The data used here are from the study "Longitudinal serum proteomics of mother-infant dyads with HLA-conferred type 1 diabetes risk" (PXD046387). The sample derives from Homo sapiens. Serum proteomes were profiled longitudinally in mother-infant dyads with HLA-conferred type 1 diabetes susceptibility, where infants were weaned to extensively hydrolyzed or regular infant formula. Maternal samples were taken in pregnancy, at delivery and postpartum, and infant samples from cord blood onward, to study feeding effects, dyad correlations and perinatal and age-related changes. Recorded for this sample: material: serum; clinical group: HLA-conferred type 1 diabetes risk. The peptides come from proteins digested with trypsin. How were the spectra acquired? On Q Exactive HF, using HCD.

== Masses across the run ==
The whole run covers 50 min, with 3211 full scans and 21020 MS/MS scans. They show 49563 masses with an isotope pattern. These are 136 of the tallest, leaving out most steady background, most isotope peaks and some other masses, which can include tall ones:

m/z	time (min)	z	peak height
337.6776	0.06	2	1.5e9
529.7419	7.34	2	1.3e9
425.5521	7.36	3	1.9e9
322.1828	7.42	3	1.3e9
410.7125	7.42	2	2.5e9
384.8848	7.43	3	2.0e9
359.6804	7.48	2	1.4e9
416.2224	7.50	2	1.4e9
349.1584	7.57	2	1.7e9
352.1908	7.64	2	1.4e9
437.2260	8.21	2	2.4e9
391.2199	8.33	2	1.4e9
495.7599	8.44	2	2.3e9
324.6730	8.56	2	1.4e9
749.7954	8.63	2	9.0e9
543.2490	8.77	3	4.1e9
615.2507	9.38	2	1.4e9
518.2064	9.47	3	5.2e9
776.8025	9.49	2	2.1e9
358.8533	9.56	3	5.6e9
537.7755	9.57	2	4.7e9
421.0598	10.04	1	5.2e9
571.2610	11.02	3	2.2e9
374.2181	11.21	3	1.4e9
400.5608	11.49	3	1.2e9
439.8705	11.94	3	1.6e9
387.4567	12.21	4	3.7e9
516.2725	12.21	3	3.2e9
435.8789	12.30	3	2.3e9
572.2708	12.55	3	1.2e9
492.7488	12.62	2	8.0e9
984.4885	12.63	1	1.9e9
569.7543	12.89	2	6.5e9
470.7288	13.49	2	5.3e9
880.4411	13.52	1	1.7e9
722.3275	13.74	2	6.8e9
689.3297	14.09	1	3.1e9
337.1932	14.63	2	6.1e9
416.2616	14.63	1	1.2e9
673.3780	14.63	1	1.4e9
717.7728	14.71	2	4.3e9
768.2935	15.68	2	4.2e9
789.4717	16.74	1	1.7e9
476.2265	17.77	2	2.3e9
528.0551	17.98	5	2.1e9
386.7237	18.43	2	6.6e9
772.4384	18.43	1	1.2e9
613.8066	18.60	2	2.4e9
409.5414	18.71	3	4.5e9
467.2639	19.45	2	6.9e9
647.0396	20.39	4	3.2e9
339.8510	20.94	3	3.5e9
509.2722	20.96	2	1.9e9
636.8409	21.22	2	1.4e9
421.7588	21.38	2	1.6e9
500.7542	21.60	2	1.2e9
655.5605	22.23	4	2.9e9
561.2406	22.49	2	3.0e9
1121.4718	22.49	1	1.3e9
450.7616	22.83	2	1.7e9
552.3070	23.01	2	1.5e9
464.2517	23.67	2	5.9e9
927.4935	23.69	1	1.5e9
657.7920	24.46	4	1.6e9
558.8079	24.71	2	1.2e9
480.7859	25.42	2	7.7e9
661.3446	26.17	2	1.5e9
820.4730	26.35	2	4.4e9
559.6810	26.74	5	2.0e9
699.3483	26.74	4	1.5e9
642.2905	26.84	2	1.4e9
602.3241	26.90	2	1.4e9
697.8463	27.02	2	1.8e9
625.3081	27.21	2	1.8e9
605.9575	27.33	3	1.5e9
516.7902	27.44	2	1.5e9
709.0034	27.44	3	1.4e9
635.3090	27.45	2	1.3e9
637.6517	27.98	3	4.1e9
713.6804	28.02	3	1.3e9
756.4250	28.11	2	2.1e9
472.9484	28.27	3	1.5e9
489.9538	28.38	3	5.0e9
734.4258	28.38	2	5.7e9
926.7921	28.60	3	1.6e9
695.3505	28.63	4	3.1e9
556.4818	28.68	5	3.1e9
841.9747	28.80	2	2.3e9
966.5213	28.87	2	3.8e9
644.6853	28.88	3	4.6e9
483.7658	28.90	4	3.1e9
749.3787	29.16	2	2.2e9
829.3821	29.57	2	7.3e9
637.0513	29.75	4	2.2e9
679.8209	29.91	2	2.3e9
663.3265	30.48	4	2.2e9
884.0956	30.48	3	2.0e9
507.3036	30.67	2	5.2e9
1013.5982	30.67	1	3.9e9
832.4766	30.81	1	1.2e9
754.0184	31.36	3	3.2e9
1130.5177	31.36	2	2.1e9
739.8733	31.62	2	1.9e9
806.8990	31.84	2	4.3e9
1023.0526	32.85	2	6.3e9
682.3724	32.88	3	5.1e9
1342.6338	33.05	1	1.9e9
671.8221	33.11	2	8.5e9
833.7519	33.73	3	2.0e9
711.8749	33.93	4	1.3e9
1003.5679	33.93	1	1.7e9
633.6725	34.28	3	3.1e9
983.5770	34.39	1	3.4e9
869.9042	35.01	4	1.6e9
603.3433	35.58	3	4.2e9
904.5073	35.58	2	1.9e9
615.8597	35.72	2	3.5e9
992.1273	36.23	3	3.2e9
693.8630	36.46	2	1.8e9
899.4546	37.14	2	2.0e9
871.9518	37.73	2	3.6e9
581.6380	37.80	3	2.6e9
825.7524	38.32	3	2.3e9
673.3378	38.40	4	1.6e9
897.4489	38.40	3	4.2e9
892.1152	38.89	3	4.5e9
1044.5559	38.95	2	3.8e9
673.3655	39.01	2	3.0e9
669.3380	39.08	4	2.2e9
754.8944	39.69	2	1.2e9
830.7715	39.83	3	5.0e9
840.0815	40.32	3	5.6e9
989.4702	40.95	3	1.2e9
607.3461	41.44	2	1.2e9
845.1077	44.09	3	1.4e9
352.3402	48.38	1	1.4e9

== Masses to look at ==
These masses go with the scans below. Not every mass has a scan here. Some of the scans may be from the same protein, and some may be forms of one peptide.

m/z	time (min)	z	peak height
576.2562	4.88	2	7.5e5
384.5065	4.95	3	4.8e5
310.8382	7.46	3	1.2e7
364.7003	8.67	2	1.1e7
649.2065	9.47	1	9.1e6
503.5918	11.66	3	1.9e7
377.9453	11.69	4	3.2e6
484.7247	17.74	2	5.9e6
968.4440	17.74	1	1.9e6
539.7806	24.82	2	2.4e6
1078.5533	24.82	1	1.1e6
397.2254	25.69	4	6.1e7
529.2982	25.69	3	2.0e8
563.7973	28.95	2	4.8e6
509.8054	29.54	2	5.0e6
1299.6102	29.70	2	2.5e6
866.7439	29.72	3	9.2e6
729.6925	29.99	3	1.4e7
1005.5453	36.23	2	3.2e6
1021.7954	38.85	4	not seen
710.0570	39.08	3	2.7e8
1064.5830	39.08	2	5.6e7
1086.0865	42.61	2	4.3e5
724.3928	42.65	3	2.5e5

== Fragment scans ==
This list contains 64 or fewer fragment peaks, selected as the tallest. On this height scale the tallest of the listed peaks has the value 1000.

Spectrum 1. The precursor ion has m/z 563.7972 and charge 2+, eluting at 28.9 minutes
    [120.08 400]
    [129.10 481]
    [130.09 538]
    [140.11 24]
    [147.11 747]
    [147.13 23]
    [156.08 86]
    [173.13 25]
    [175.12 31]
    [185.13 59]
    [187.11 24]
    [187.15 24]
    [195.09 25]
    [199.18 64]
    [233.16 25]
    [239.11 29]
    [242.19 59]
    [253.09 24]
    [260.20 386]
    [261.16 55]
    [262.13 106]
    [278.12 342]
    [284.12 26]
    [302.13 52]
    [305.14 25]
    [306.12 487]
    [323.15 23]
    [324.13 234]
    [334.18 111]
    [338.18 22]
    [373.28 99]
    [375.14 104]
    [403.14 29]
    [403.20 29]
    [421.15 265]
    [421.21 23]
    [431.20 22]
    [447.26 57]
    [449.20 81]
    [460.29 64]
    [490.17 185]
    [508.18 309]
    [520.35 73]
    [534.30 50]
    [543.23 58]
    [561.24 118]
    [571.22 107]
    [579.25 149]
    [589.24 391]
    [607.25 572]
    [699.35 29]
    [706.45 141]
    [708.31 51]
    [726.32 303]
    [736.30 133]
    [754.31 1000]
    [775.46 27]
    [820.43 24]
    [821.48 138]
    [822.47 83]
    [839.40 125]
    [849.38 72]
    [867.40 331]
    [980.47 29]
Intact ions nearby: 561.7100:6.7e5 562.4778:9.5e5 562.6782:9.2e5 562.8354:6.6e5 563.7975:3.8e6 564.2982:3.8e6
Interpretation: KSM(+15.99)DEFLLK - fairly confident, 85%; alternatively something else - doubtful, 15%
Assignments:
| m/z | ion |
|---|---|
| 120.08 | immonium F |
| 129.10 | y(1)-H2O |
| 130.09 | y(1)-NH3 |
| 147.11 | y(1) |
| 233.16 | internal FL-CO |
| 242.19 | y(2)-H2O |
| 260.20 | y(2) |
| 261.16 | internal FL |
| 373.28 | y(3) |
| 520.35 | y(4) |
| 579.25 | a(5) |
| 589.24 | b(5)-H2O |
| 607.25 | b(5) |
| 736.30 | b(6)-H2O |
| 754.31 | b(6) |
| 839.40 | a(7) |
| 849.38 | b(7)-H2O |
| 867.40 | b(7) |
| 980.47 | b(8) |

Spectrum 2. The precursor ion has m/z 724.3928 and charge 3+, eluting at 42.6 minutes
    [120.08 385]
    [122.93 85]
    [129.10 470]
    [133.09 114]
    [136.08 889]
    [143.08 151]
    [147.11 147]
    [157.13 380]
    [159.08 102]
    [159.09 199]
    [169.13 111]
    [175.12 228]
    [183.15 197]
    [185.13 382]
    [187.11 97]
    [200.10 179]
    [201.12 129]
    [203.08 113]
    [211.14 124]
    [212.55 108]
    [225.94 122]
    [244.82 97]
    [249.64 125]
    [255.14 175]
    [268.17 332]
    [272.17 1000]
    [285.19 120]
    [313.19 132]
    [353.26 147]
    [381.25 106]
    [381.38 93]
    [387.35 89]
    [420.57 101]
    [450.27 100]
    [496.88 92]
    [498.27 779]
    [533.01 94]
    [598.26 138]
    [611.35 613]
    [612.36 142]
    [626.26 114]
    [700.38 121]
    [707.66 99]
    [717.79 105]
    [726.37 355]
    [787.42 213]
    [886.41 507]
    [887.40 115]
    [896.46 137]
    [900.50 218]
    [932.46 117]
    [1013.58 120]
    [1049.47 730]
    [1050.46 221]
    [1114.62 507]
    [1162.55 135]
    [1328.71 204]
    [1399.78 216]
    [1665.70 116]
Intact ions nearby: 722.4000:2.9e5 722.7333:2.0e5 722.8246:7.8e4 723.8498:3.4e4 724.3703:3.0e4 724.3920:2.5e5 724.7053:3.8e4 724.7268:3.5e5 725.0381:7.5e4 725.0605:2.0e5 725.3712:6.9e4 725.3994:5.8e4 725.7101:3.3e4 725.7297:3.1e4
Interpretation: (+43.01)-VGLSGMAIADVTLLSGFHALR - fairly confident, 85%; alternatively something else - doubtful, 15%
Assignments:
| m/z | ion |
|---|---|
| 120.08 | immonium F |
| 143.08 | b(1) |
| 175.12 | y(1) |
| 200.10 | b(2) |
| 285.19 | a(3) |
| 313.19 | b(3) |
| 700.38 | y(6) |
| 787.42 | y(7) |
| 900.50 | y(8) |
| 1013.58 | y(9) |
| 1114.62 | y(10) |
| 1328.71 | y(12) |
| 1399.78 | y(13) |

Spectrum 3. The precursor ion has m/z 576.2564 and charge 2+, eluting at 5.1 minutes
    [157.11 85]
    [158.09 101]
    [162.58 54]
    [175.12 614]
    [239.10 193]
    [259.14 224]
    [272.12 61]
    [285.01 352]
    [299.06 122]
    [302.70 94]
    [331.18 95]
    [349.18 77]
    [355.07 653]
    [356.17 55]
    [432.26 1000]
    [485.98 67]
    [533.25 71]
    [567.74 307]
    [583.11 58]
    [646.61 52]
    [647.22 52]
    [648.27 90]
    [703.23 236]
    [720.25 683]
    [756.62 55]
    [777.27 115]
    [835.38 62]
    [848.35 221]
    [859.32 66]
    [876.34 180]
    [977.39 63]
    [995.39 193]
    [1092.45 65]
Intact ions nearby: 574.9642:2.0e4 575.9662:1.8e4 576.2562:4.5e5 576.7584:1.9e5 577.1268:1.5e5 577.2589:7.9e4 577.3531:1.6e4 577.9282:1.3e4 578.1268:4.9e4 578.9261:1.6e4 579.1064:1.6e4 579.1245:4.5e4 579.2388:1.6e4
Interpretation: RC(+57.02)C(+57.02)QDGVTR - confident, 99%
Assignments:
| m/z | ion |
|---|---|
| 157.11 | y(1)-H2O |
| 158.09 | y(1)-NH3 |
| 175.12 | y(1) |
| 259.14 | y(2)-NH3 |
| 432.26 | y(4) |
| 567.74 | parent-NH3++ |
| 703.23 | b(5)-NH3 |
| 720.25 | b(5) |
| 777.27 | b(6) |
| 835.38 | y(7) |
| 848.35 | a(7) |
| 859.32 | b(7)-NH3 |
| 876.34 | b(7) |
| 977.39 | b(8) |
| 995.39 | y(8) |

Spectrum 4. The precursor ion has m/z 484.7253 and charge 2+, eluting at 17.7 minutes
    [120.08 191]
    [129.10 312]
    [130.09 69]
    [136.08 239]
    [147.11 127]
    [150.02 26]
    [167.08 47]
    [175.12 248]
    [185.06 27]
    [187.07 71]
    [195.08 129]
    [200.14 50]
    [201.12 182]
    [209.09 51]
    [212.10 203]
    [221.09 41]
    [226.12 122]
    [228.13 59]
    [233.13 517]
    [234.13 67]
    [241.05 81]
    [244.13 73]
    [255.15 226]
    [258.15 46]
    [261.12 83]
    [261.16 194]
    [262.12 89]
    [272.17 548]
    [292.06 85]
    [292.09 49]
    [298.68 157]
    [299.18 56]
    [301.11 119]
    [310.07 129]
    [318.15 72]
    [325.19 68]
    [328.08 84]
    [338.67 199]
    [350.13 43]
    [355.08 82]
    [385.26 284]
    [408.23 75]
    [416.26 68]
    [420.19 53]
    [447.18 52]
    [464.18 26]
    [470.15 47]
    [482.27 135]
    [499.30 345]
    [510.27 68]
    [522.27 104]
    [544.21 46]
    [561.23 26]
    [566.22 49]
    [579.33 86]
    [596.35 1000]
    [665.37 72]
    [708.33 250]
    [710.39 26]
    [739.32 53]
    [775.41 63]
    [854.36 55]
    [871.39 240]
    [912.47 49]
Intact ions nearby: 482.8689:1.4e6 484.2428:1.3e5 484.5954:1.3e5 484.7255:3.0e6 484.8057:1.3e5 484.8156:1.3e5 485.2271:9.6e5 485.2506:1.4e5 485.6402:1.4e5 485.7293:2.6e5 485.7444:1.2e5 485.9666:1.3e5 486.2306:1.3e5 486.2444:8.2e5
Interpretation: PYGENFNK - confident, 99%
Assignments:
| m/z | ion |
|---|---|
| 120.08 | immonium F |
| 129.10 | y(1)-H2O |
| 130.09 | y(1)-NH3 |
| 136.08 | immonium Y |
| 147.11 | y(1) |
| 233.13 | a(2) |
| 244.13 | y(2)-NH3 |
| 261.12 | b(2) |
| 261.16 | y(2) |
| 301.11 | internal GEN |
| 318.15 | b(3) |
| 350.13 | internal YGE |
| 408.23 | y(3) |
| 447.18 | b(4) |
| 464.18 | internal YGEN |
| 522.27 | y(4) |
| 544.21 | b(5)-NH3 |
| 561.23 | b(5) |
| 708.33 | y(6) |
| 854.36 | y(7)-NH3 |
| 871.39 | y(7) |

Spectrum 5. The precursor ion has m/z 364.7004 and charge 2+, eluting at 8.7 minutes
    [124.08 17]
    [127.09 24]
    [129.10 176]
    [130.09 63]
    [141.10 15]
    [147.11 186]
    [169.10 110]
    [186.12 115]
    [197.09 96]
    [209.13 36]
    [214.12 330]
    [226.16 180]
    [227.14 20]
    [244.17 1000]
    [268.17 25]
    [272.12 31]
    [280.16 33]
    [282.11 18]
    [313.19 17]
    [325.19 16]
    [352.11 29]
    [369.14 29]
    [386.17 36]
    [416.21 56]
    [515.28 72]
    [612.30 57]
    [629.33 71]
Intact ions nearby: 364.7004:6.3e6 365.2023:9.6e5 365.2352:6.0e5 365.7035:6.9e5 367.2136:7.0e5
Interpretation: VNVGDPK - confident, 99%
Assignments:
| m/z | ion |
|---|---|
| 129.10 | y(1)-H2O |
| 130.09 | y(1)-NH3 |
| 147.11 | y(1) |
| 186.12 | a(2) |
| 197.09 | b(2)-NH3 |
| 214.12 | b(2) |
| 226.16 | y(2)-H2O |
| 227.14 | y(2)-NH3 |
| 244.17 | y(2) |
| 272.12 | internal VGD |
| 313.19 | b(3) |
| 386.17 | internal NVGD |
| 416.21 | y(4) |
| 515.28 | y(5) |
| 612.30 | y(6)-NH3 |
| 629.33 | y(6) |

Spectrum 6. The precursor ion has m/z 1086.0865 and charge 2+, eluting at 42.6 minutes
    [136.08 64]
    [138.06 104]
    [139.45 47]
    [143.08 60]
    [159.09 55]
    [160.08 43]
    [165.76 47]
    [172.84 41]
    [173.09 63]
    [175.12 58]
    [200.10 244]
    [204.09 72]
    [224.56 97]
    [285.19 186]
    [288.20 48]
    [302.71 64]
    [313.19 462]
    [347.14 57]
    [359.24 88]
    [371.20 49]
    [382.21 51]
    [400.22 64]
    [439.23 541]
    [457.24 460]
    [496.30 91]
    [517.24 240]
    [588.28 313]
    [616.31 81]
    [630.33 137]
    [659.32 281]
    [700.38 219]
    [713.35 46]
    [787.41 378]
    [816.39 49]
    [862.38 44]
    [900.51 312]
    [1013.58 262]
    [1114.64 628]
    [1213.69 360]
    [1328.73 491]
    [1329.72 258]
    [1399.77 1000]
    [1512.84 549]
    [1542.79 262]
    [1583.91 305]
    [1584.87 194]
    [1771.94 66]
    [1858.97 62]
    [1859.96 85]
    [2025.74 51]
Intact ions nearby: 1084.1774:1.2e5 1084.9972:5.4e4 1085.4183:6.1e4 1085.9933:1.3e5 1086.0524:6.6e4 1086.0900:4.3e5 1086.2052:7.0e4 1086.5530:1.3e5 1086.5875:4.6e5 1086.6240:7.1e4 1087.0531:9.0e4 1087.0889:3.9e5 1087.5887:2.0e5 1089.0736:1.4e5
Same neutral mass as scan 2, at another charge and at about the same time. Recurring here: scan 2's y(1), y(6), y(7), y(8), y(9), y(10), y(12) and y(13).
Interpretation: (+43.01)-VGLSGMAIADVTLLSGFHALR - fairly confident, 90%
Assignments:
| m/z | ion |
|---|---|
| 143.08 | b(1) |
| 175.12 | y(1) |
| 200.10 | b(2) |
| 285.19 | a(3) |
| 288.20 | y(2) |
| 313.19 | b(3) |
| 347.14 | internal SGMA |
| 359.24 | y(3) |
| 382.21 | b(4)-H2O |
| 400.22 | b(4) |
| 439.23 | b(5)-H2O |
| 457.24 | b(5) |
| 496.30 | y(4) |
| 588.28 | b(6) |
| 659.32 | b(7) |
| 700.38 | y(6) |
| 787.41 | y(7) |
| 900.51 | y(8) |
| 1013.58 | y(9) |
| 1114.64 | y(10) |
| 1213.69 | y(11) |
| 1328.73 | y(12) |
| 1399.77 | y(13) |
| 1512.84 | y(14) |
| 1583.91 | y(15) |
| 1771.94 | y(17) |
| 1858.97 | y(18) |
| 1859.96 | y(18) 13C |

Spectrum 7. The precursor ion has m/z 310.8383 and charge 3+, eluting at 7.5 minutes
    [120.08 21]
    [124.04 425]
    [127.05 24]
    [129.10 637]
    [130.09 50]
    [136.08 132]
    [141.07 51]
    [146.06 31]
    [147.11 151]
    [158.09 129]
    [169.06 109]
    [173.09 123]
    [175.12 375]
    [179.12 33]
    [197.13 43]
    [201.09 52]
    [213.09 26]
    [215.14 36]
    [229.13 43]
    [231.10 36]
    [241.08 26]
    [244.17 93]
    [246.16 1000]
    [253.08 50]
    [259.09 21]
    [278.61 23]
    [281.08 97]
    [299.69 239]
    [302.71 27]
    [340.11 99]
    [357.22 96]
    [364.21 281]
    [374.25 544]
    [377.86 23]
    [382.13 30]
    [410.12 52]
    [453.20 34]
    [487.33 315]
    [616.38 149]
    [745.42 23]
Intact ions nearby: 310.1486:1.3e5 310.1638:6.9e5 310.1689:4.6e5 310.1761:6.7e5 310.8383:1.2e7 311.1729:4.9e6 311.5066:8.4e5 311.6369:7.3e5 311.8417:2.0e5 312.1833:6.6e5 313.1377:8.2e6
Interpretation: NAEELKAR - confident, 99%
Assignments:
| m/z | ion |
|---|---|
| 158.09 | a(2) |
| 169.06 | b(2)-NH3 |
| 173.09 | internal AE-CO |
| 175.12 | y(1) |
| 179.12 | y(3)-NH3++ |
| 201.09 | internal AE |
| 229.13 | y(2)-NH3 |
| 231.10 | internal EE-CO |
| 241.08 | internal EE-H2O |
| 244.17 | y(4)++ |
| 246.16 | y(2) |
| 259.09 | internal EE |
| 299.69 | y(5)-H2O++ |
| 357.22 | y(3)-NH3 |
| 364.21 | y(6)-H2O++ |
| 374.25 | y(3) |
| 487.33 | y(4) |
| 616.38 | y(5) |
| 745.42 | y(6) |

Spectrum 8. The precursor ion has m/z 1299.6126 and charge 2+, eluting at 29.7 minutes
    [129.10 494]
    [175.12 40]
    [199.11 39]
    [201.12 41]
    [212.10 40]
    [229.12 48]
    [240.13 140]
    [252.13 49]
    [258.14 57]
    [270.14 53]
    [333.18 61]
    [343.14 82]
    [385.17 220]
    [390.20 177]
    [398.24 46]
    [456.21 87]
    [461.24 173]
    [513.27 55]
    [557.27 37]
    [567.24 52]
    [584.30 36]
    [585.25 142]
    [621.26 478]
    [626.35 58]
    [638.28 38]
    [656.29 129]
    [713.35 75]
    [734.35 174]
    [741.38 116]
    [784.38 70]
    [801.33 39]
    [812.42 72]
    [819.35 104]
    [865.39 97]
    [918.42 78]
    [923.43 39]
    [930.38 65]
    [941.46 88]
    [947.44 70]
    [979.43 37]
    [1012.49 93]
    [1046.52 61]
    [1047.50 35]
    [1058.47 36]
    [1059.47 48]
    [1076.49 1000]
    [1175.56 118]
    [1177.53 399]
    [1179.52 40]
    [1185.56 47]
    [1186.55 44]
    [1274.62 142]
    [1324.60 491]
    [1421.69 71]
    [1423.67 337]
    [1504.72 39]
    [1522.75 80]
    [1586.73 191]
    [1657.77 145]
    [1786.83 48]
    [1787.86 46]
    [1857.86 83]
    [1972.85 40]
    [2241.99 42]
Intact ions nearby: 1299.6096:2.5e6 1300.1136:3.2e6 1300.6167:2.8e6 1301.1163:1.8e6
Interpretation: VEKPTADAEAYVFTPNMIC(+57.02)AGGEK - confident, 99%
Assignments:
| m/z | ion |
|---|---|
| 129.10 | y(1)-H2O |
| 199.11 | internal PT |
| 201.12 | a(2) |
| 212.10 | internal PN |
| 229.12 | b(2) |
| 252.13 | internal PTA-H2O |
| 258.14 | y(2)-H2O |
| 270.14 | internal PTA |
| 333.18 | y(3) |
| 343.14 | internal PNM |
| 385.17 | internal PTAD |
| 390.20 | y(4) |
| 398.24 | internal KPTA |
| 456.21 | internal PTADA |
| 461.24 | y(5) |
| 585.25 | internal PTADAE |
| 621.26 | y(6) |
| 626.35 | b(6) |
| 734.35 | y(7) |
| 741.38 | b(7) |
| 812.42 | b(8) |
| 865.39 | y(8) |
| 941.46 | b(9) |
| 979.43 | y(9) |
| 1012.49 | b(10) |
| 1058.47 | y(10)-H2O |
| 1059.47 | y(10)-NH3 |
| 1076.49 | y(10) |
| 1175.56 | b(11) |
| 1177.53 | y(11) |
| 1185.56 | y(22)++ |
| 1274.62 | b(12) |
| 1324.60 | y(12) |
| 1421.69 | b(13) |
| 1423.67 | y(13) |
| 1504.72 | b(14)-H2O |
| 1522.75 | b(14) |
| 1586.73 | y(14) |
| 1657.77 | y(15) |
| 1786.83 | y(16) |
| 1857.86 | y(17) |

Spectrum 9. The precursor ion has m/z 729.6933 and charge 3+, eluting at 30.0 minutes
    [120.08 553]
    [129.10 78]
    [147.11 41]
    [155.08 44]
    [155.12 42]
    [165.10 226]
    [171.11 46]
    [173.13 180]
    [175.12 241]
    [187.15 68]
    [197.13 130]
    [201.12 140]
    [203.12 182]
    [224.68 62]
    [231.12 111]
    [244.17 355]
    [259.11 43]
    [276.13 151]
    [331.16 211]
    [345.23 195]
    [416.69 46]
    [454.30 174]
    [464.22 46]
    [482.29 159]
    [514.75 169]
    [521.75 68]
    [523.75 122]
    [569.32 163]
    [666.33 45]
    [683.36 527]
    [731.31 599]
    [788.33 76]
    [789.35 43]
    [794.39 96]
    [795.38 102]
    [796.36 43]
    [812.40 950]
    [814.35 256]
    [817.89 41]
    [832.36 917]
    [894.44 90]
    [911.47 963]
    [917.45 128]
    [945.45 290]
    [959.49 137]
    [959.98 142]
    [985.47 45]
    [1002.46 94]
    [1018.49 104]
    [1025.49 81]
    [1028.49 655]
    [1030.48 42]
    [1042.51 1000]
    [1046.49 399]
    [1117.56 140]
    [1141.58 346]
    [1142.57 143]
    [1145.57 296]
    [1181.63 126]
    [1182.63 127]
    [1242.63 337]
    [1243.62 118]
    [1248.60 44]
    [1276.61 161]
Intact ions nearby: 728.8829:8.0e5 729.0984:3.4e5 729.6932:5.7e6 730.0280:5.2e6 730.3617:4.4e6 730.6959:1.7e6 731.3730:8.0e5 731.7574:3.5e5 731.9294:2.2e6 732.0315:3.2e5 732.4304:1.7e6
Interpretation: (+43.01)-MRPSTDTITVMVENSHGLR - fairly confident, 85%; alternatively something else - doubtful, 15%
Assignments:
| m/z | ion |
|---|---|
| 171.11 | internal GL |
| 173.13 | internal TV-CO |
| 175.12 | y(1) |
| 201.12 | internal TV |
| 203.12 | internal VM-CO |
| 231.12 | internal VM |
| 331.16 | b(2) |
| 345.23 | y(3) |
| 416.69 | b(7)++ |
| 464.22 | b(8)-H2O++ |
| 482.29 | y(4) |
| 514.75 | b(9)-H2O++ |
| 523.75 | b(9)++ |
| 569.32 | y(5) |
| 666.33 | y(6)-NH3 |
| 683.36 | y(6) |
| 731.31 | b(6) |
| 794.39 | y(7)-H2O |
| 795.38 | y(7)-NH3 |
| 812.40 | y(7) |
| 814.35 | b(7)-H2O |
| 832.36 | b(7) |
| 894.44 | y(8)-NH3 |
| 911.47 | y(8) |
| 917.45 | a(8) |
| 945.45 | b(8) |
| 1025.49 | y(9)-NH3 |
| 1028.49 | b(9)-H2O |
| 1042.51 | y(9) |
| 1046.49 | b(9) |
| 1117.56 | a(10) |
| 1141.58 | y(10) |
| 1145.57 | b(10) |
| 1242.63 | y(11) |
| 1276.61 | b(11) |

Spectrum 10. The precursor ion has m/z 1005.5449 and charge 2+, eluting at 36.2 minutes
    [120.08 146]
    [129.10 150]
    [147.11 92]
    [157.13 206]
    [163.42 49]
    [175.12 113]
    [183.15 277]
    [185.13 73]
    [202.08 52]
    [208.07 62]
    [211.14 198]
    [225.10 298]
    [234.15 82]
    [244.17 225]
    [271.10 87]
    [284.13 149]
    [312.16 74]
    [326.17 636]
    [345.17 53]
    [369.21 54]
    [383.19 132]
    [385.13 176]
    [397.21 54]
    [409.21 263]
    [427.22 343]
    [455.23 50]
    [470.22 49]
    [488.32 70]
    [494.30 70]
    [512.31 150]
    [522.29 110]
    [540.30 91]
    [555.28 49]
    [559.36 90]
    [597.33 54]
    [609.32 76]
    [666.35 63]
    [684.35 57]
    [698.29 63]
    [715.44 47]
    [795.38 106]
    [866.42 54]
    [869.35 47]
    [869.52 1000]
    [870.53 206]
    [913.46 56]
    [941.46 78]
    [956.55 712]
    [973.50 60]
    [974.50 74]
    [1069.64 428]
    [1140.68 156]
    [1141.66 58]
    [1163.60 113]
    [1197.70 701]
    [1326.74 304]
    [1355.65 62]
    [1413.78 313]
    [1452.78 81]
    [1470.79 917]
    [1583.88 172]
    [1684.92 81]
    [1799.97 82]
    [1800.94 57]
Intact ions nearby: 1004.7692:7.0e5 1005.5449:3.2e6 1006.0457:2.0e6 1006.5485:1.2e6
Interpretation: PLDTLGSEGALSPGGVASLLR - confident, 99%
Assignments:
| m/z | ion |
|---|---|
| 157.13 | internal AL-CO |
| 175.12 | y(1) |
| 183.15 | a(2) |
| 185.13 | internal AL |
| 211.14 | b(2) |
| 326.17 | b(3) |
| 369.21 | internal ALSP |
| 409.21 | b(4)-H2O |
| 427.22 | b(4) |
| 488.32 | y(4) |
| 512.31 | a(5) |
| 522.29 | b(5)-H2O |
| 540.30 | b(5) |
| 559.36 | y(5) |
| 597.33 | b(6) |
| 666.35 | b(7)-H2O |
| 684.35 | b(7) |
| 715.44 | y(7) |
| 795.38 | b(8)-H2O |
| 869.52 | y(9) |
| 913.46 | a(10) |
| 941.46 | b(10) |
| 956.55 | y(10) |
| 1069.64 | y(11) |
| 1140.68 | y(12) |
| 1197.70 | y(13) |
| 1326.74 | y(14) |
| 1413.78 | y(15) |
| 1452.78 | y(16)-H2O |
| 1470.79 | y(16) |
| 1583.88 | y(17) |
| 1684.92 | y(18) |
| 1799.97 | y(19) |

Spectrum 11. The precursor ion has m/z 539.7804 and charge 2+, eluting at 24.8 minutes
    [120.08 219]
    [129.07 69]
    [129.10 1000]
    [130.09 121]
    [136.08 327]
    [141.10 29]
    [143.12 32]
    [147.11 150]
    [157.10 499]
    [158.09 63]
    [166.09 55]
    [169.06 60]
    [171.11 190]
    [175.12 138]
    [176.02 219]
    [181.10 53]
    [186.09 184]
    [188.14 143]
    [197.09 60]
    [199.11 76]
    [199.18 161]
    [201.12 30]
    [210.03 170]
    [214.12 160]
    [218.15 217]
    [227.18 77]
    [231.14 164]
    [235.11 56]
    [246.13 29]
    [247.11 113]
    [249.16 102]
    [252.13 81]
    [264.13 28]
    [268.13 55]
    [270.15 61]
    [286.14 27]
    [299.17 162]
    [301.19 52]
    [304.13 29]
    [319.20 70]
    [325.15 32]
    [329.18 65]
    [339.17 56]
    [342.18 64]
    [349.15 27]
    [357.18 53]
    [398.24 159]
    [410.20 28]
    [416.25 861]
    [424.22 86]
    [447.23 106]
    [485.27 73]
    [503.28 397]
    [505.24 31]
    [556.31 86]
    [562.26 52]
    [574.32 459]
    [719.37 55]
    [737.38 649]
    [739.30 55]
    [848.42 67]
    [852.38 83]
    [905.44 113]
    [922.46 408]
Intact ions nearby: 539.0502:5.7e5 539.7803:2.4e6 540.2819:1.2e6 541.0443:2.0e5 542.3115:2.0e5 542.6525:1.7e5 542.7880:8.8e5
Interpretation: (+43.01)-LGQYASPTAK - fairly confident, 90%
Assignments:
| m/z | ion |
|---|---|
| 129.10 | a(1) |
| 130.09 | y(1)-NH3 |
| 136.08 | immonium Y |
| 147.11 | y(1) |
| 157.10 | b(1) |
| 158.09 | internal GQ-CO |
| 171.11 | internal PT-CO |
| 181.10 | internal PT-H2O |
| 186.09 | internal GQ |
| 199.11 | internal PT |
| 201.12 | y(2)-NH3 |
| 214.12 | b(2) |
| 218.15 | y(2) |
| 235.11 | internal YA |
| 252.13 | internal PTA-H2O |
| 268.13 | internal SPT-H2O |
| 270.15 | internal PTA |
| 286.14 | internal SPT |
| 301.19 | y(3)-H2O |
| 319.20 | y(3) |
| 325.15 | b(3)-NH3 |
| 342.18 | b(3) |
| 349.15 | internal GQY |
| 357.18 | internal ASPT |
| 398.24 | y(4)-H2O |
| 416.25 | y(4) |
| 424.22 | y(8)-H2O++ |
| 485.27 | y(5)-H2O |
| 503.28 | y(5) |
| 505.24 | b(4) |
| 556.31 | y(6)-H2O |
| 574.32 | y(6) |
| 719.37 | y(7)-H2O |
| 737.38 | y(7) |
| 848.42 | y(8)-NH3 |
| 905.44 | y(9)-NH3 |
| 922.46 | y(9) |

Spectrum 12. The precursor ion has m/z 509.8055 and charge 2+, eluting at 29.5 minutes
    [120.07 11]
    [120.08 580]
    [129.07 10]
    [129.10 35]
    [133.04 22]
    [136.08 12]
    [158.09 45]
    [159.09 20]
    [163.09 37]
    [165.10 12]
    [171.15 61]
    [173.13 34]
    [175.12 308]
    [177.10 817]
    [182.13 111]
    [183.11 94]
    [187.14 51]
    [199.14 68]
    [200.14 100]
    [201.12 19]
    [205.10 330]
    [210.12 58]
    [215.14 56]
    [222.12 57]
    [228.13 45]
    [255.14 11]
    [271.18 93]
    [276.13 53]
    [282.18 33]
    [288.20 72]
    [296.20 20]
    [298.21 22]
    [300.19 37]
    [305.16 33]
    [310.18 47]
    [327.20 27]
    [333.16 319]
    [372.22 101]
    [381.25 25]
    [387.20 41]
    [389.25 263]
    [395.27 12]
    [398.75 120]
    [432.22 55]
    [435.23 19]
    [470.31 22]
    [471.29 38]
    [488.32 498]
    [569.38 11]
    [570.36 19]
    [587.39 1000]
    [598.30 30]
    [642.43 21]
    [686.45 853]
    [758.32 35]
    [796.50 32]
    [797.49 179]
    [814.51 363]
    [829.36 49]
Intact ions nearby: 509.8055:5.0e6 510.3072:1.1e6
Interpretation: GFQVVVTLR - confident, 99%
Assignments:
| m/z | ion |
|---|---|
| 120.08 | immonium F |
| 158.09 | y(1)-NH3 |
| 171.15 | internal VV-CO |
| 173.13 | internal VT-CO |
| 175.12 | y(1) |
| 177.10 | a(2) |
| 183.11 | internal VT-H2O |
| 187.14 | internal TL-CO |
| 199.14 | internal VV |
| 200.14 | internal QV-CO |
| 201.12 | internal VT |
| 205.10 | b(2) |
| 215.14 | internal TL |
| 228.13 | internal QV |
| 271.18 | y(2)-NH3 |
| 276.13 | internal FQ |
| 282.18 | internal VVT-H2O |
| 288.20 | y(2) |
| 298.21 | internal VVV |
| 300.19 | internal VVT |
| 305.16 | a(3) |
| 327.20 | internal QVV |
| 333.16 | b(3) |
| 372.22 | y(3)-NH3 |
| 389.25 | y(3) |
| 398.75 | y(7)-H2O++ |
| 432.22 | b(4) |
| 470.31 | y(4)-H2O |
| 471.29 | y(4)-NH3 |
| 488.32 | y(4) |
| 569.38 | y(5)-H2O |
| 570.36 | y(5)-NH3 |
| 587.39 | y(5) |
| 686.45 | y(6) |
| 796.50 | y(7)-H2O |
| 797.49 | y(7)-NH3 |
| 814.51 | y(7) |

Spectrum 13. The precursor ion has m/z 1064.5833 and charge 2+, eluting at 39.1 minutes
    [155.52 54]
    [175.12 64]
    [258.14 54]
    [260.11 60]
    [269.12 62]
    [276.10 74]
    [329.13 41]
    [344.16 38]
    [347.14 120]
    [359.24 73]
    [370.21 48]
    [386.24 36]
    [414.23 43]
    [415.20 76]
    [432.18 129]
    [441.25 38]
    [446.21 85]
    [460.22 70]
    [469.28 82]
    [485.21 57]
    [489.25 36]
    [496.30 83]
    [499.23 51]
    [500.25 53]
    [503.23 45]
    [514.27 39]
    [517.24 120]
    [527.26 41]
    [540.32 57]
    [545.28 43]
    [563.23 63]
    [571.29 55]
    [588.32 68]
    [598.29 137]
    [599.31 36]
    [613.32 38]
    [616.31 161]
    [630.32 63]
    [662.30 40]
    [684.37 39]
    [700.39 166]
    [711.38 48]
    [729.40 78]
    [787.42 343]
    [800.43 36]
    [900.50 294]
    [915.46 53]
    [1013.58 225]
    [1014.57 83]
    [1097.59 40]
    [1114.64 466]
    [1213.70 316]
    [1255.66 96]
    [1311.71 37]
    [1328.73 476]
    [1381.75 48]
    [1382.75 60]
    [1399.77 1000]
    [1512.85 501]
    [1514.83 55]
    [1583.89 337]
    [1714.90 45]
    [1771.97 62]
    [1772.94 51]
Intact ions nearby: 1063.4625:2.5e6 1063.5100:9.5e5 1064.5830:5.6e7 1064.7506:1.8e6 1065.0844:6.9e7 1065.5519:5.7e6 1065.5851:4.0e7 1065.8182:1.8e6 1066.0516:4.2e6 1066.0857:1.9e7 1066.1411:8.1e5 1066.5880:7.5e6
Relative to scan 2, the neutral mass is about 43.00 Da lighter. Recurring here: that scan's y(1), y(6), y(7), y(8), y(9), y(10), y(12) and y(13).
Interpretation: VGLSGMAIADVTLLSGFHALR - confident, 99%
Assignments:
| m/z | ion |
|---|---|
| 175.12 | y(1) |
| 258.14 | internal GLS |
| 260.11 | internal GMA |
| 276.10 | internal SGM |
| 347.14 | internal SGMA |
| 359.24 | y(3) |
| 386.24 | a(5) |
| 414.23 | b(5) |
| 496.30 | y(4) |
| 527.26 | b(6)-H2O |
| 545.28 | b(6) |
| 588.32 | a(7) |
| 598.29 | b(7)-H2O |
| 616.31 | b(7) |
| 700.39 | y(6) |
| 711.38 | b(8)-H2O |
| 729.40 | b(8) |
| 787.42 | y(7) |
| 800.43 | b(9) |
| 900.50 | y(8) |
| 915.46 | b(10) |
| 1013.58 | y(9) |
| 1114.64 | y(10) |
| 1213.70 | y(11) |
| 1311.71 | y(12)-NH3 |
| 1328.73 | y(12) |
| 1381.75 | y(13)-H2O |
| 1382.75 | y(13)-NH3 |
| 1399.77 | y(13) |
| 1512.85 | y(14) |
| 1583.89 | y(15) |

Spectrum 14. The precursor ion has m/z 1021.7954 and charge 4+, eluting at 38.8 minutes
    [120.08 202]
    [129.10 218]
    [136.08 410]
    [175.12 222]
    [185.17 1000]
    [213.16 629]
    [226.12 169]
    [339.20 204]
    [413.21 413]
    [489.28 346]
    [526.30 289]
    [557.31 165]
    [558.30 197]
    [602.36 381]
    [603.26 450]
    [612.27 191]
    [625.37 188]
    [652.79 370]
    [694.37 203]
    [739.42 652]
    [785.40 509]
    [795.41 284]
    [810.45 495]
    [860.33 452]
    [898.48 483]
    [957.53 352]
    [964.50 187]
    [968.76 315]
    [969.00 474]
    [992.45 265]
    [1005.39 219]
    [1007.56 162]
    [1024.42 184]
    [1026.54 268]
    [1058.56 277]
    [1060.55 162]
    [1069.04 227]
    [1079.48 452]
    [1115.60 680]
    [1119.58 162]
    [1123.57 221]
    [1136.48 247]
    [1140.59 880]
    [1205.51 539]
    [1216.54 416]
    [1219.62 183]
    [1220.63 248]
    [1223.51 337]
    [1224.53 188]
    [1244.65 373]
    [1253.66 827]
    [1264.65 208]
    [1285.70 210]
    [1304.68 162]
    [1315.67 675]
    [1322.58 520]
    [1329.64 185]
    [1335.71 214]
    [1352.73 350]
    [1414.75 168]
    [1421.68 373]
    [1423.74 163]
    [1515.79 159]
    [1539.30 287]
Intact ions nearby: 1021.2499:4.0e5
Interpretation: VLPAGLFAHTPC(+57.02)LVGLSLTHNQLETVAEGTFAHLSNLR - confident, 99%
Assignments:
| m/z | ion |
|---|---|
| 120.08 | immonium F |
| 175.12 | y(1) |
| 185.17 | a(2) |
| 213.16 | b(2) |
| 226.12 | internal PAG |
| 339.20 | internal LPAG |
| 489.28 | y(4) |
| 557.31 | internal PAGLFA |
| 558.30 | y(10)++ |
| 602.36 | y(5) |
| 739.42 | y(6) |
| 810.45 | y(7) |
| 957.53 | y(8) |
| 968.76 | y(36)++++ |
| 969.00 | y(36)++++ 13C |
| 1007.56 | b(10) |
| 1026.54 | y(28)+++ |
| 1058.56 | y(9) |
| 1060.55 | y(19)-NH3++ |
| 1069.04 | y(19)++ |
| 1115.60 | y(10) |
| 1119.58 | y(20)++ |
| 1219.62 | y(22)++ |
| 1244.65 | y(11) |
| 1264.65 | b(12) |
| 1304.68 | y(24)++ |
| 1315.67 | y(12) |
| 1335.71 | b(25)++ |
| 1414.75 | y(13) |
| 1515.79 | y(14) |
| 1539.30 | y(28)++ |

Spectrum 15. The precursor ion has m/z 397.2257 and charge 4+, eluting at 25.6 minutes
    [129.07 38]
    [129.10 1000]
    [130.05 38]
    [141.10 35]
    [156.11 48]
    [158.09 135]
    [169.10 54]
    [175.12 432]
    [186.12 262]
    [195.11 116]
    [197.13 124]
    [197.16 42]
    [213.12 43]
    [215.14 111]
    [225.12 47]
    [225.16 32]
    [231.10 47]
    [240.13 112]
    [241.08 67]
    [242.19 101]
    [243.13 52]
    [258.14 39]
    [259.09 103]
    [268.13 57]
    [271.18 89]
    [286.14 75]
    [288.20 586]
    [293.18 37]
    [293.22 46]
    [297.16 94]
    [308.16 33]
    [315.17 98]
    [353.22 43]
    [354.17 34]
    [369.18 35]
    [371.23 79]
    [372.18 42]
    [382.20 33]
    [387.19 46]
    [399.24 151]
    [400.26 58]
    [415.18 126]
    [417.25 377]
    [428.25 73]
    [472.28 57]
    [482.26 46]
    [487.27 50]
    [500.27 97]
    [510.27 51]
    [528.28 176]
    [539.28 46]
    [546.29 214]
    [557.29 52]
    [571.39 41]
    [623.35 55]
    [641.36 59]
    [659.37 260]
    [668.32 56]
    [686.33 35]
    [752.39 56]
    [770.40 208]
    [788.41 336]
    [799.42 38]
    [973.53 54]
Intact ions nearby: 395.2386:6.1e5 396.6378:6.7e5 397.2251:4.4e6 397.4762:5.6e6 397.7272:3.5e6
Interpretation: LKEEIGKELEELR - confident, 99%
Assignments:
| m/z | ion |
|---|---|
| 158.09 | y(1)-NH3 |
| 175.12 | y(1) |
| 186.12 | internal GK |
| 215.14 | internal EI-CO |
| 225.12 | internal EI-H2O |
| 225.16 | b(2)-NH3 |
| 231.10 | internal EE-CO |
| 240.13 | internal KE-H2O |
| 241.08 | internal EE-H2O |
| 242.19 | b(2) |
| 243.13 | internal EI |
| 258.14 | internal KE |
| 259.09 | internal EE |
| 271.18 | y(2)-NH3 |
| 288.20 | y(2) |
| 297.16 | internal GKE-H2O |
| 315.17 | internal GKE |
| 353.22 | b(3)-H2O |
| 354.17 | internal EEI-H2O |
| 369.18 | internal KEE-H2O |
| 371.23 | b(3) |
| 372.18 | internal EEI |
| 387.19 | internal KEE |
| 399.24 | y(3)-H2O |
| 417.25 | y(3) |
| 428.25 | internal EIGK |
| 472.28 | a(4) |
| 482.26 | b(4)-H2O |
| 487.27 | y(8)++ |
| 500.27 | b(4) |
| 528.28 | y(4)-H2O |
| 546.29 | y(4) |
| 641.36 | y(5)-H2O |
| 659.37 | y(5) |
| 770.40 | y(6)-H2O |
| 788.41 | y(6) |
| 973.53 | y(8) |

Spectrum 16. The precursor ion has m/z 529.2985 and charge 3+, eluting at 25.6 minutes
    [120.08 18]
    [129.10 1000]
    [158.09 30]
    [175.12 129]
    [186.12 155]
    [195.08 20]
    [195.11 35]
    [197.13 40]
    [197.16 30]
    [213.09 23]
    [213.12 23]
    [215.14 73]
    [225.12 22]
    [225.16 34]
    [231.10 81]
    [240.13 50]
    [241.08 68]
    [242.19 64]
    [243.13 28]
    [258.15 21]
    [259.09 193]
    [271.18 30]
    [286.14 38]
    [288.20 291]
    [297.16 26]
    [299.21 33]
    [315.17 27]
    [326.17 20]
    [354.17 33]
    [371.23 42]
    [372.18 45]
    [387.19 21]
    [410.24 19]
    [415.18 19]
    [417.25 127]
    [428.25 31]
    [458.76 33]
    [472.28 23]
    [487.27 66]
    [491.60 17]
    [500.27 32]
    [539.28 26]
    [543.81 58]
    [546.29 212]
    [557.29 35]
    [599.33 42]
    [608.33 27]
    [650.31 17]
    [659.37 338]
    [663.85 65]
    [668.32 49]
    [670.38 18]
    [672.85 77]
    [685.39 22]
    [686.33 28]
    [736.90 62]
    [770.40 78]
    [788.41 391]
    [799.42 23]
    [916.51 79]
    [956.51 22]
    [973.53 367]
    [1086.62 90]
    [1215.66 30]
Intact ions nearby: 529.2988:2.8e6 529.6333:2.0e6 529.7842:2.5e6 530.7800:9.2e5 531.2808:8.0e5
The same neutral mass as scan 15, at another charge and at about the same time. The peaks in common include that scan's y(1), y(2), y(3), y(4), y(5), y(6), y(8) and y(8)++.
Interpretation: LKEEIGKELEELR - confident, 99%
Assignments:
| m/z | ion |
|---|---|
| 158.09 | y(1)-NH3 |
| 175.12 | y(1) |
| 186.12 | internal GK |
| 215.14 | internal EI-CO |
| 225.12 | internal EI-H2O |
| 225.16 | b(2)-NH3 |
| 231.10 | internal EE-CO |
| 240.13 | internal KE-H2O |
| 241.08 | internal EE-H2O |
| 242.19 | b(2) |
| 243.13 | internal EI |
| 258.15 | internal KE |
| 259.09 | internal EE |
| 271.18 | y(2)-NH3 |
| 288.20 | y(2) |
| 297.16 | internal GKE-H2O |
| 299.21 | internal IGK |
| 315.17 | internal GKE |
| 354.17 | internal EEI-H2O |
| 371.23 | b(3) |
| 372.18 | internal EEI |
| 387.19 | internal KEE |
| 417.25 | y(3) |
| 428.25 | internal EIGK |
| 458.76 | y(7)++ |
| 472.28 | a(4) |
| 487.27 | y(8)++ |
| 491.60 | y(12)+++ |
| 500.27 | b(4) |
| 543.81 | y(9)++ |
| 546.29 | y(4) |
| 599.33 | y(10)-H2O++ |
| 608.33 | y(10)++ |
| 659.37 | y(5) |
| 663.85 | y(11)-H2O++ |
| 670.38 | b(6) |
| 672.85 | y(11)++ |
| 736.90 | y(12)++ |
| 770.40 | y(6)-H2O |
| 788.41 | y(6) |
| 916.51 | y(7) |
| 956.51 | y(8)-NH3 |
| 973.53 | y(8) |
| 1086.62 | y(9) |
| 1215.66 | y(10) |

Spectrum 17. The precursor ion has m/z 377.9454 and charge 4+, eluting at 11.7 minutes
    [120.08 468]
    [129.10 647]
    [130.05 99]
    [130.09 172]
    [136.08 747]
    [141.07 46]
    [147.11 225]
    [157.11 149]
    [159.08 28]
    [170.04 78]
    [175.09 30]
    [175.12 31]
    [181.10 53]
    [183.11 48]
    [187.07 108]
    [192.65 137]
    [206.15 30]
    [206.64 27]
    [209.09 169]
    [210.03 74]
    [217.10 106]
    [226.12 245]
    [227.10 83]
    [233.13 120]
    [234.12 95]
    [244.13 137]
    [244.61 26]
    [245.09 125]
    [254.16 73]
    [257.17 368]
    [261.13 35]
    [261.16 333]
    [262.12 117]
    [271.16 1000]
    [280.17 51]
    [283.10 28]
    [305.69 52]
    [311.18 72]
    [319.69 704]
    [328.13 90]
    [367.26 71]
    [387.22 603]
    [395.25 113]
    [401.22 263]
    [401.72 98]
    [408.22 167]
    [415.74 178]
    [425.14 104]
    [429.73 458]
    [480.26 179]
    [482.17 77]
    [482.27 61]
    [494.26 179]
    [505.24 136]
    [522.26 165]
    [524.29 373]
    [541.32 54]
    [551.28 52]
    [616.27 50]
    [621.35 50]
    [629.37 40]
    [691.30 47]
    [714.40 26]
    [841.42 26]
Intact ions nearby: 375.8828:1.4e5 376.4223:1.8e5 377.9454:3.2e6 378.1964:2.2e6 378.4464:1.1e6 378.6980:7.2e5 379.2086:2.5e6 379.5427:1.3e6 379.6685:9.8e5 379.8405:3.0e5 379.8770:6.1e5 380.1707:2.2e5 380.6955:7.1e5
Against scan 4, the neutral mass is about 540.32 Da heavier. Recurring here: that scan's y(1), y(2), y(3) and y(4).
Interpretation: RRVEPYGENFNK - confident, 99%
Assignments:
| m/z | ion |
|---|---|
| 120.08 | immonium F |
| 129.10 | y(1)-H2O |
| 130.09 | y(1)-NH3 |
| 136.08 | immonium Y |
| 147.11 | y(1) |
| 157.11 | b(2)++ |
| 159.08 | internal GE-CO |
| 187.07 | internal GE |
| 206.64 | b(3)++ |
| 209.09 | internal EP-H2O |
| 227.10 | internal EP |
| 233.13 | internal PY-CO |
| 234.12 | internal NF-CO |
| 244.13 | y(2)-NH3 |
| 261.13 | internal PY |
| 261.16 | y(2) |
| 262.12 | internal NF |
| 271.16 | b(4)++ |
| 311.18 | b(5)-NH3++ |
| 319.69 | b(5)++ |
| 395.25 | b(3)-NH3 |
| 401.22 | b(6)++ |
| 408.22 | y(3) |
| 429.73 | b(7)++ |
| 482.27 | internal RVEP |
| 494.26 | b(8)++ |
| 505.24 | y(4)-NH3 |
| 522.26 | y(4) |
| 524.29 | b(4)-NH3 |
| 541.32 | b(4) |
| 551.28 | b(9)++ |
| 621.35 | b(5)-NH3 |
| 691.30 | y(6)-NH3 |
| 841.42 | b(7)-NH3 |

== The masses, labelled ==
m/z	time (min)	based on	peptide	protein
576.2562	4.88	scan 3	RC(+57.02)C(+57.02)QDGVTR	C4B (or a close relative)
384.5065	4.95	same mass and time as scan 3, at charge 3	RC(+57.02)C(+57.02)QDGVTR	C4B (or a close relative)
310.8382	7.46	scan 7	NAEELKAR	APOA4
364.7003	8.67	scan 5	VNVGDPK	C2
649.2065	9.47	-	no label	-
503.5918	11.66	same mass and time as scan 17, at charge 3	RRVEPYGENFNK	APOA4
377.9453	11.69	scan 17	RRVEPYGENFNK	APOA4
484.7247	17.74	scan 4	PYGENFNK	APOA4
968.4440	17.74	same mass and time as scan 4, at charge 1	PYGENFNK	APOA4
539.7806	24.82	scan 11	(+43.01)-LGQYASPTAK	C4B (or a close relative)
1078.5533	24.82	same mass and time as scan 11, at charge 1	(+43.01)-LGQYASPTAK	C4B (or a close relative)
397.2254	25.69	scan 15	LKEEIGKELEELR	APOA4
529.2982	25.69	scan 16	LKEEIGKELEELR	APOA4
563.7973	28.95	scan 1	KSM(+15.99)DEFLLK	MYO9A
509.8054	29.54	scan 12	GFQVVVTLR	C1S
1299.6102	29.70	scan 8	VEKPTADAEAYVFTPNMIC(+57.02)AGGEK	C1S
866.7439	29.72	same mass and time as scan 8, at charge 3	VEKPTADAEAYVFTPNMIC(+57.02)AGGEK	C1S
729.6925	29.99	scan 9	(+43.01)-MRPSTDTITVMVENSHGLR	C4B (or a close relative)
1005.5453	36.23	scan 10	PLDTLGSEGALSPGGVASLLR	C4B (or a close relative)
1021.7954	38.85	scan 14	VLPAGLFAHTPC(+57.02)LVGLSLTHNQLETVAEGTFAHLSNLR	CPN2
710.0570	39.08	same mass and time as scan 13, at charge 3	VGLSGMAIADVTLLSGFHALR	C4B (or a close relative)
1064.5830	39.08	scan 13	VGLSGMAIADVTLLSGFHALR	C4B (or a close relative)
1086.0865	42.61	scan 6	(+43.01)-VGLSGMAIADVTLLSGFHALR	C4B (or a close relative)
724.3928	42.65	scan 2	(+43.01)-VGLSGMAIADVTLLSGFHALR	C4B (or a close relative)

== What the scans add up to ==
- Scans 2, 3, 6, 9, 10, 11 and 13: 5 peptides of Complement C4-B (C4B, P0C0L5). These scans cover residues 167-185, 691-709, 985-1005 and 1478-1498 of its 1744 residues. Each could also come from a close relative.
- Scans 4, 7, 15, 16 and 17: 4 peptides of Apolipoprotein A-IV (APOA4, P06727). These scans cover residues 98-110, 248-255 and 305-316 of its 396 residues.
- Scans 8 and 12: 2 peptides of Complement C1s subcomponent (C1S, P09871). These scans cover residues 211-219 and 600-623 of its 688 residues.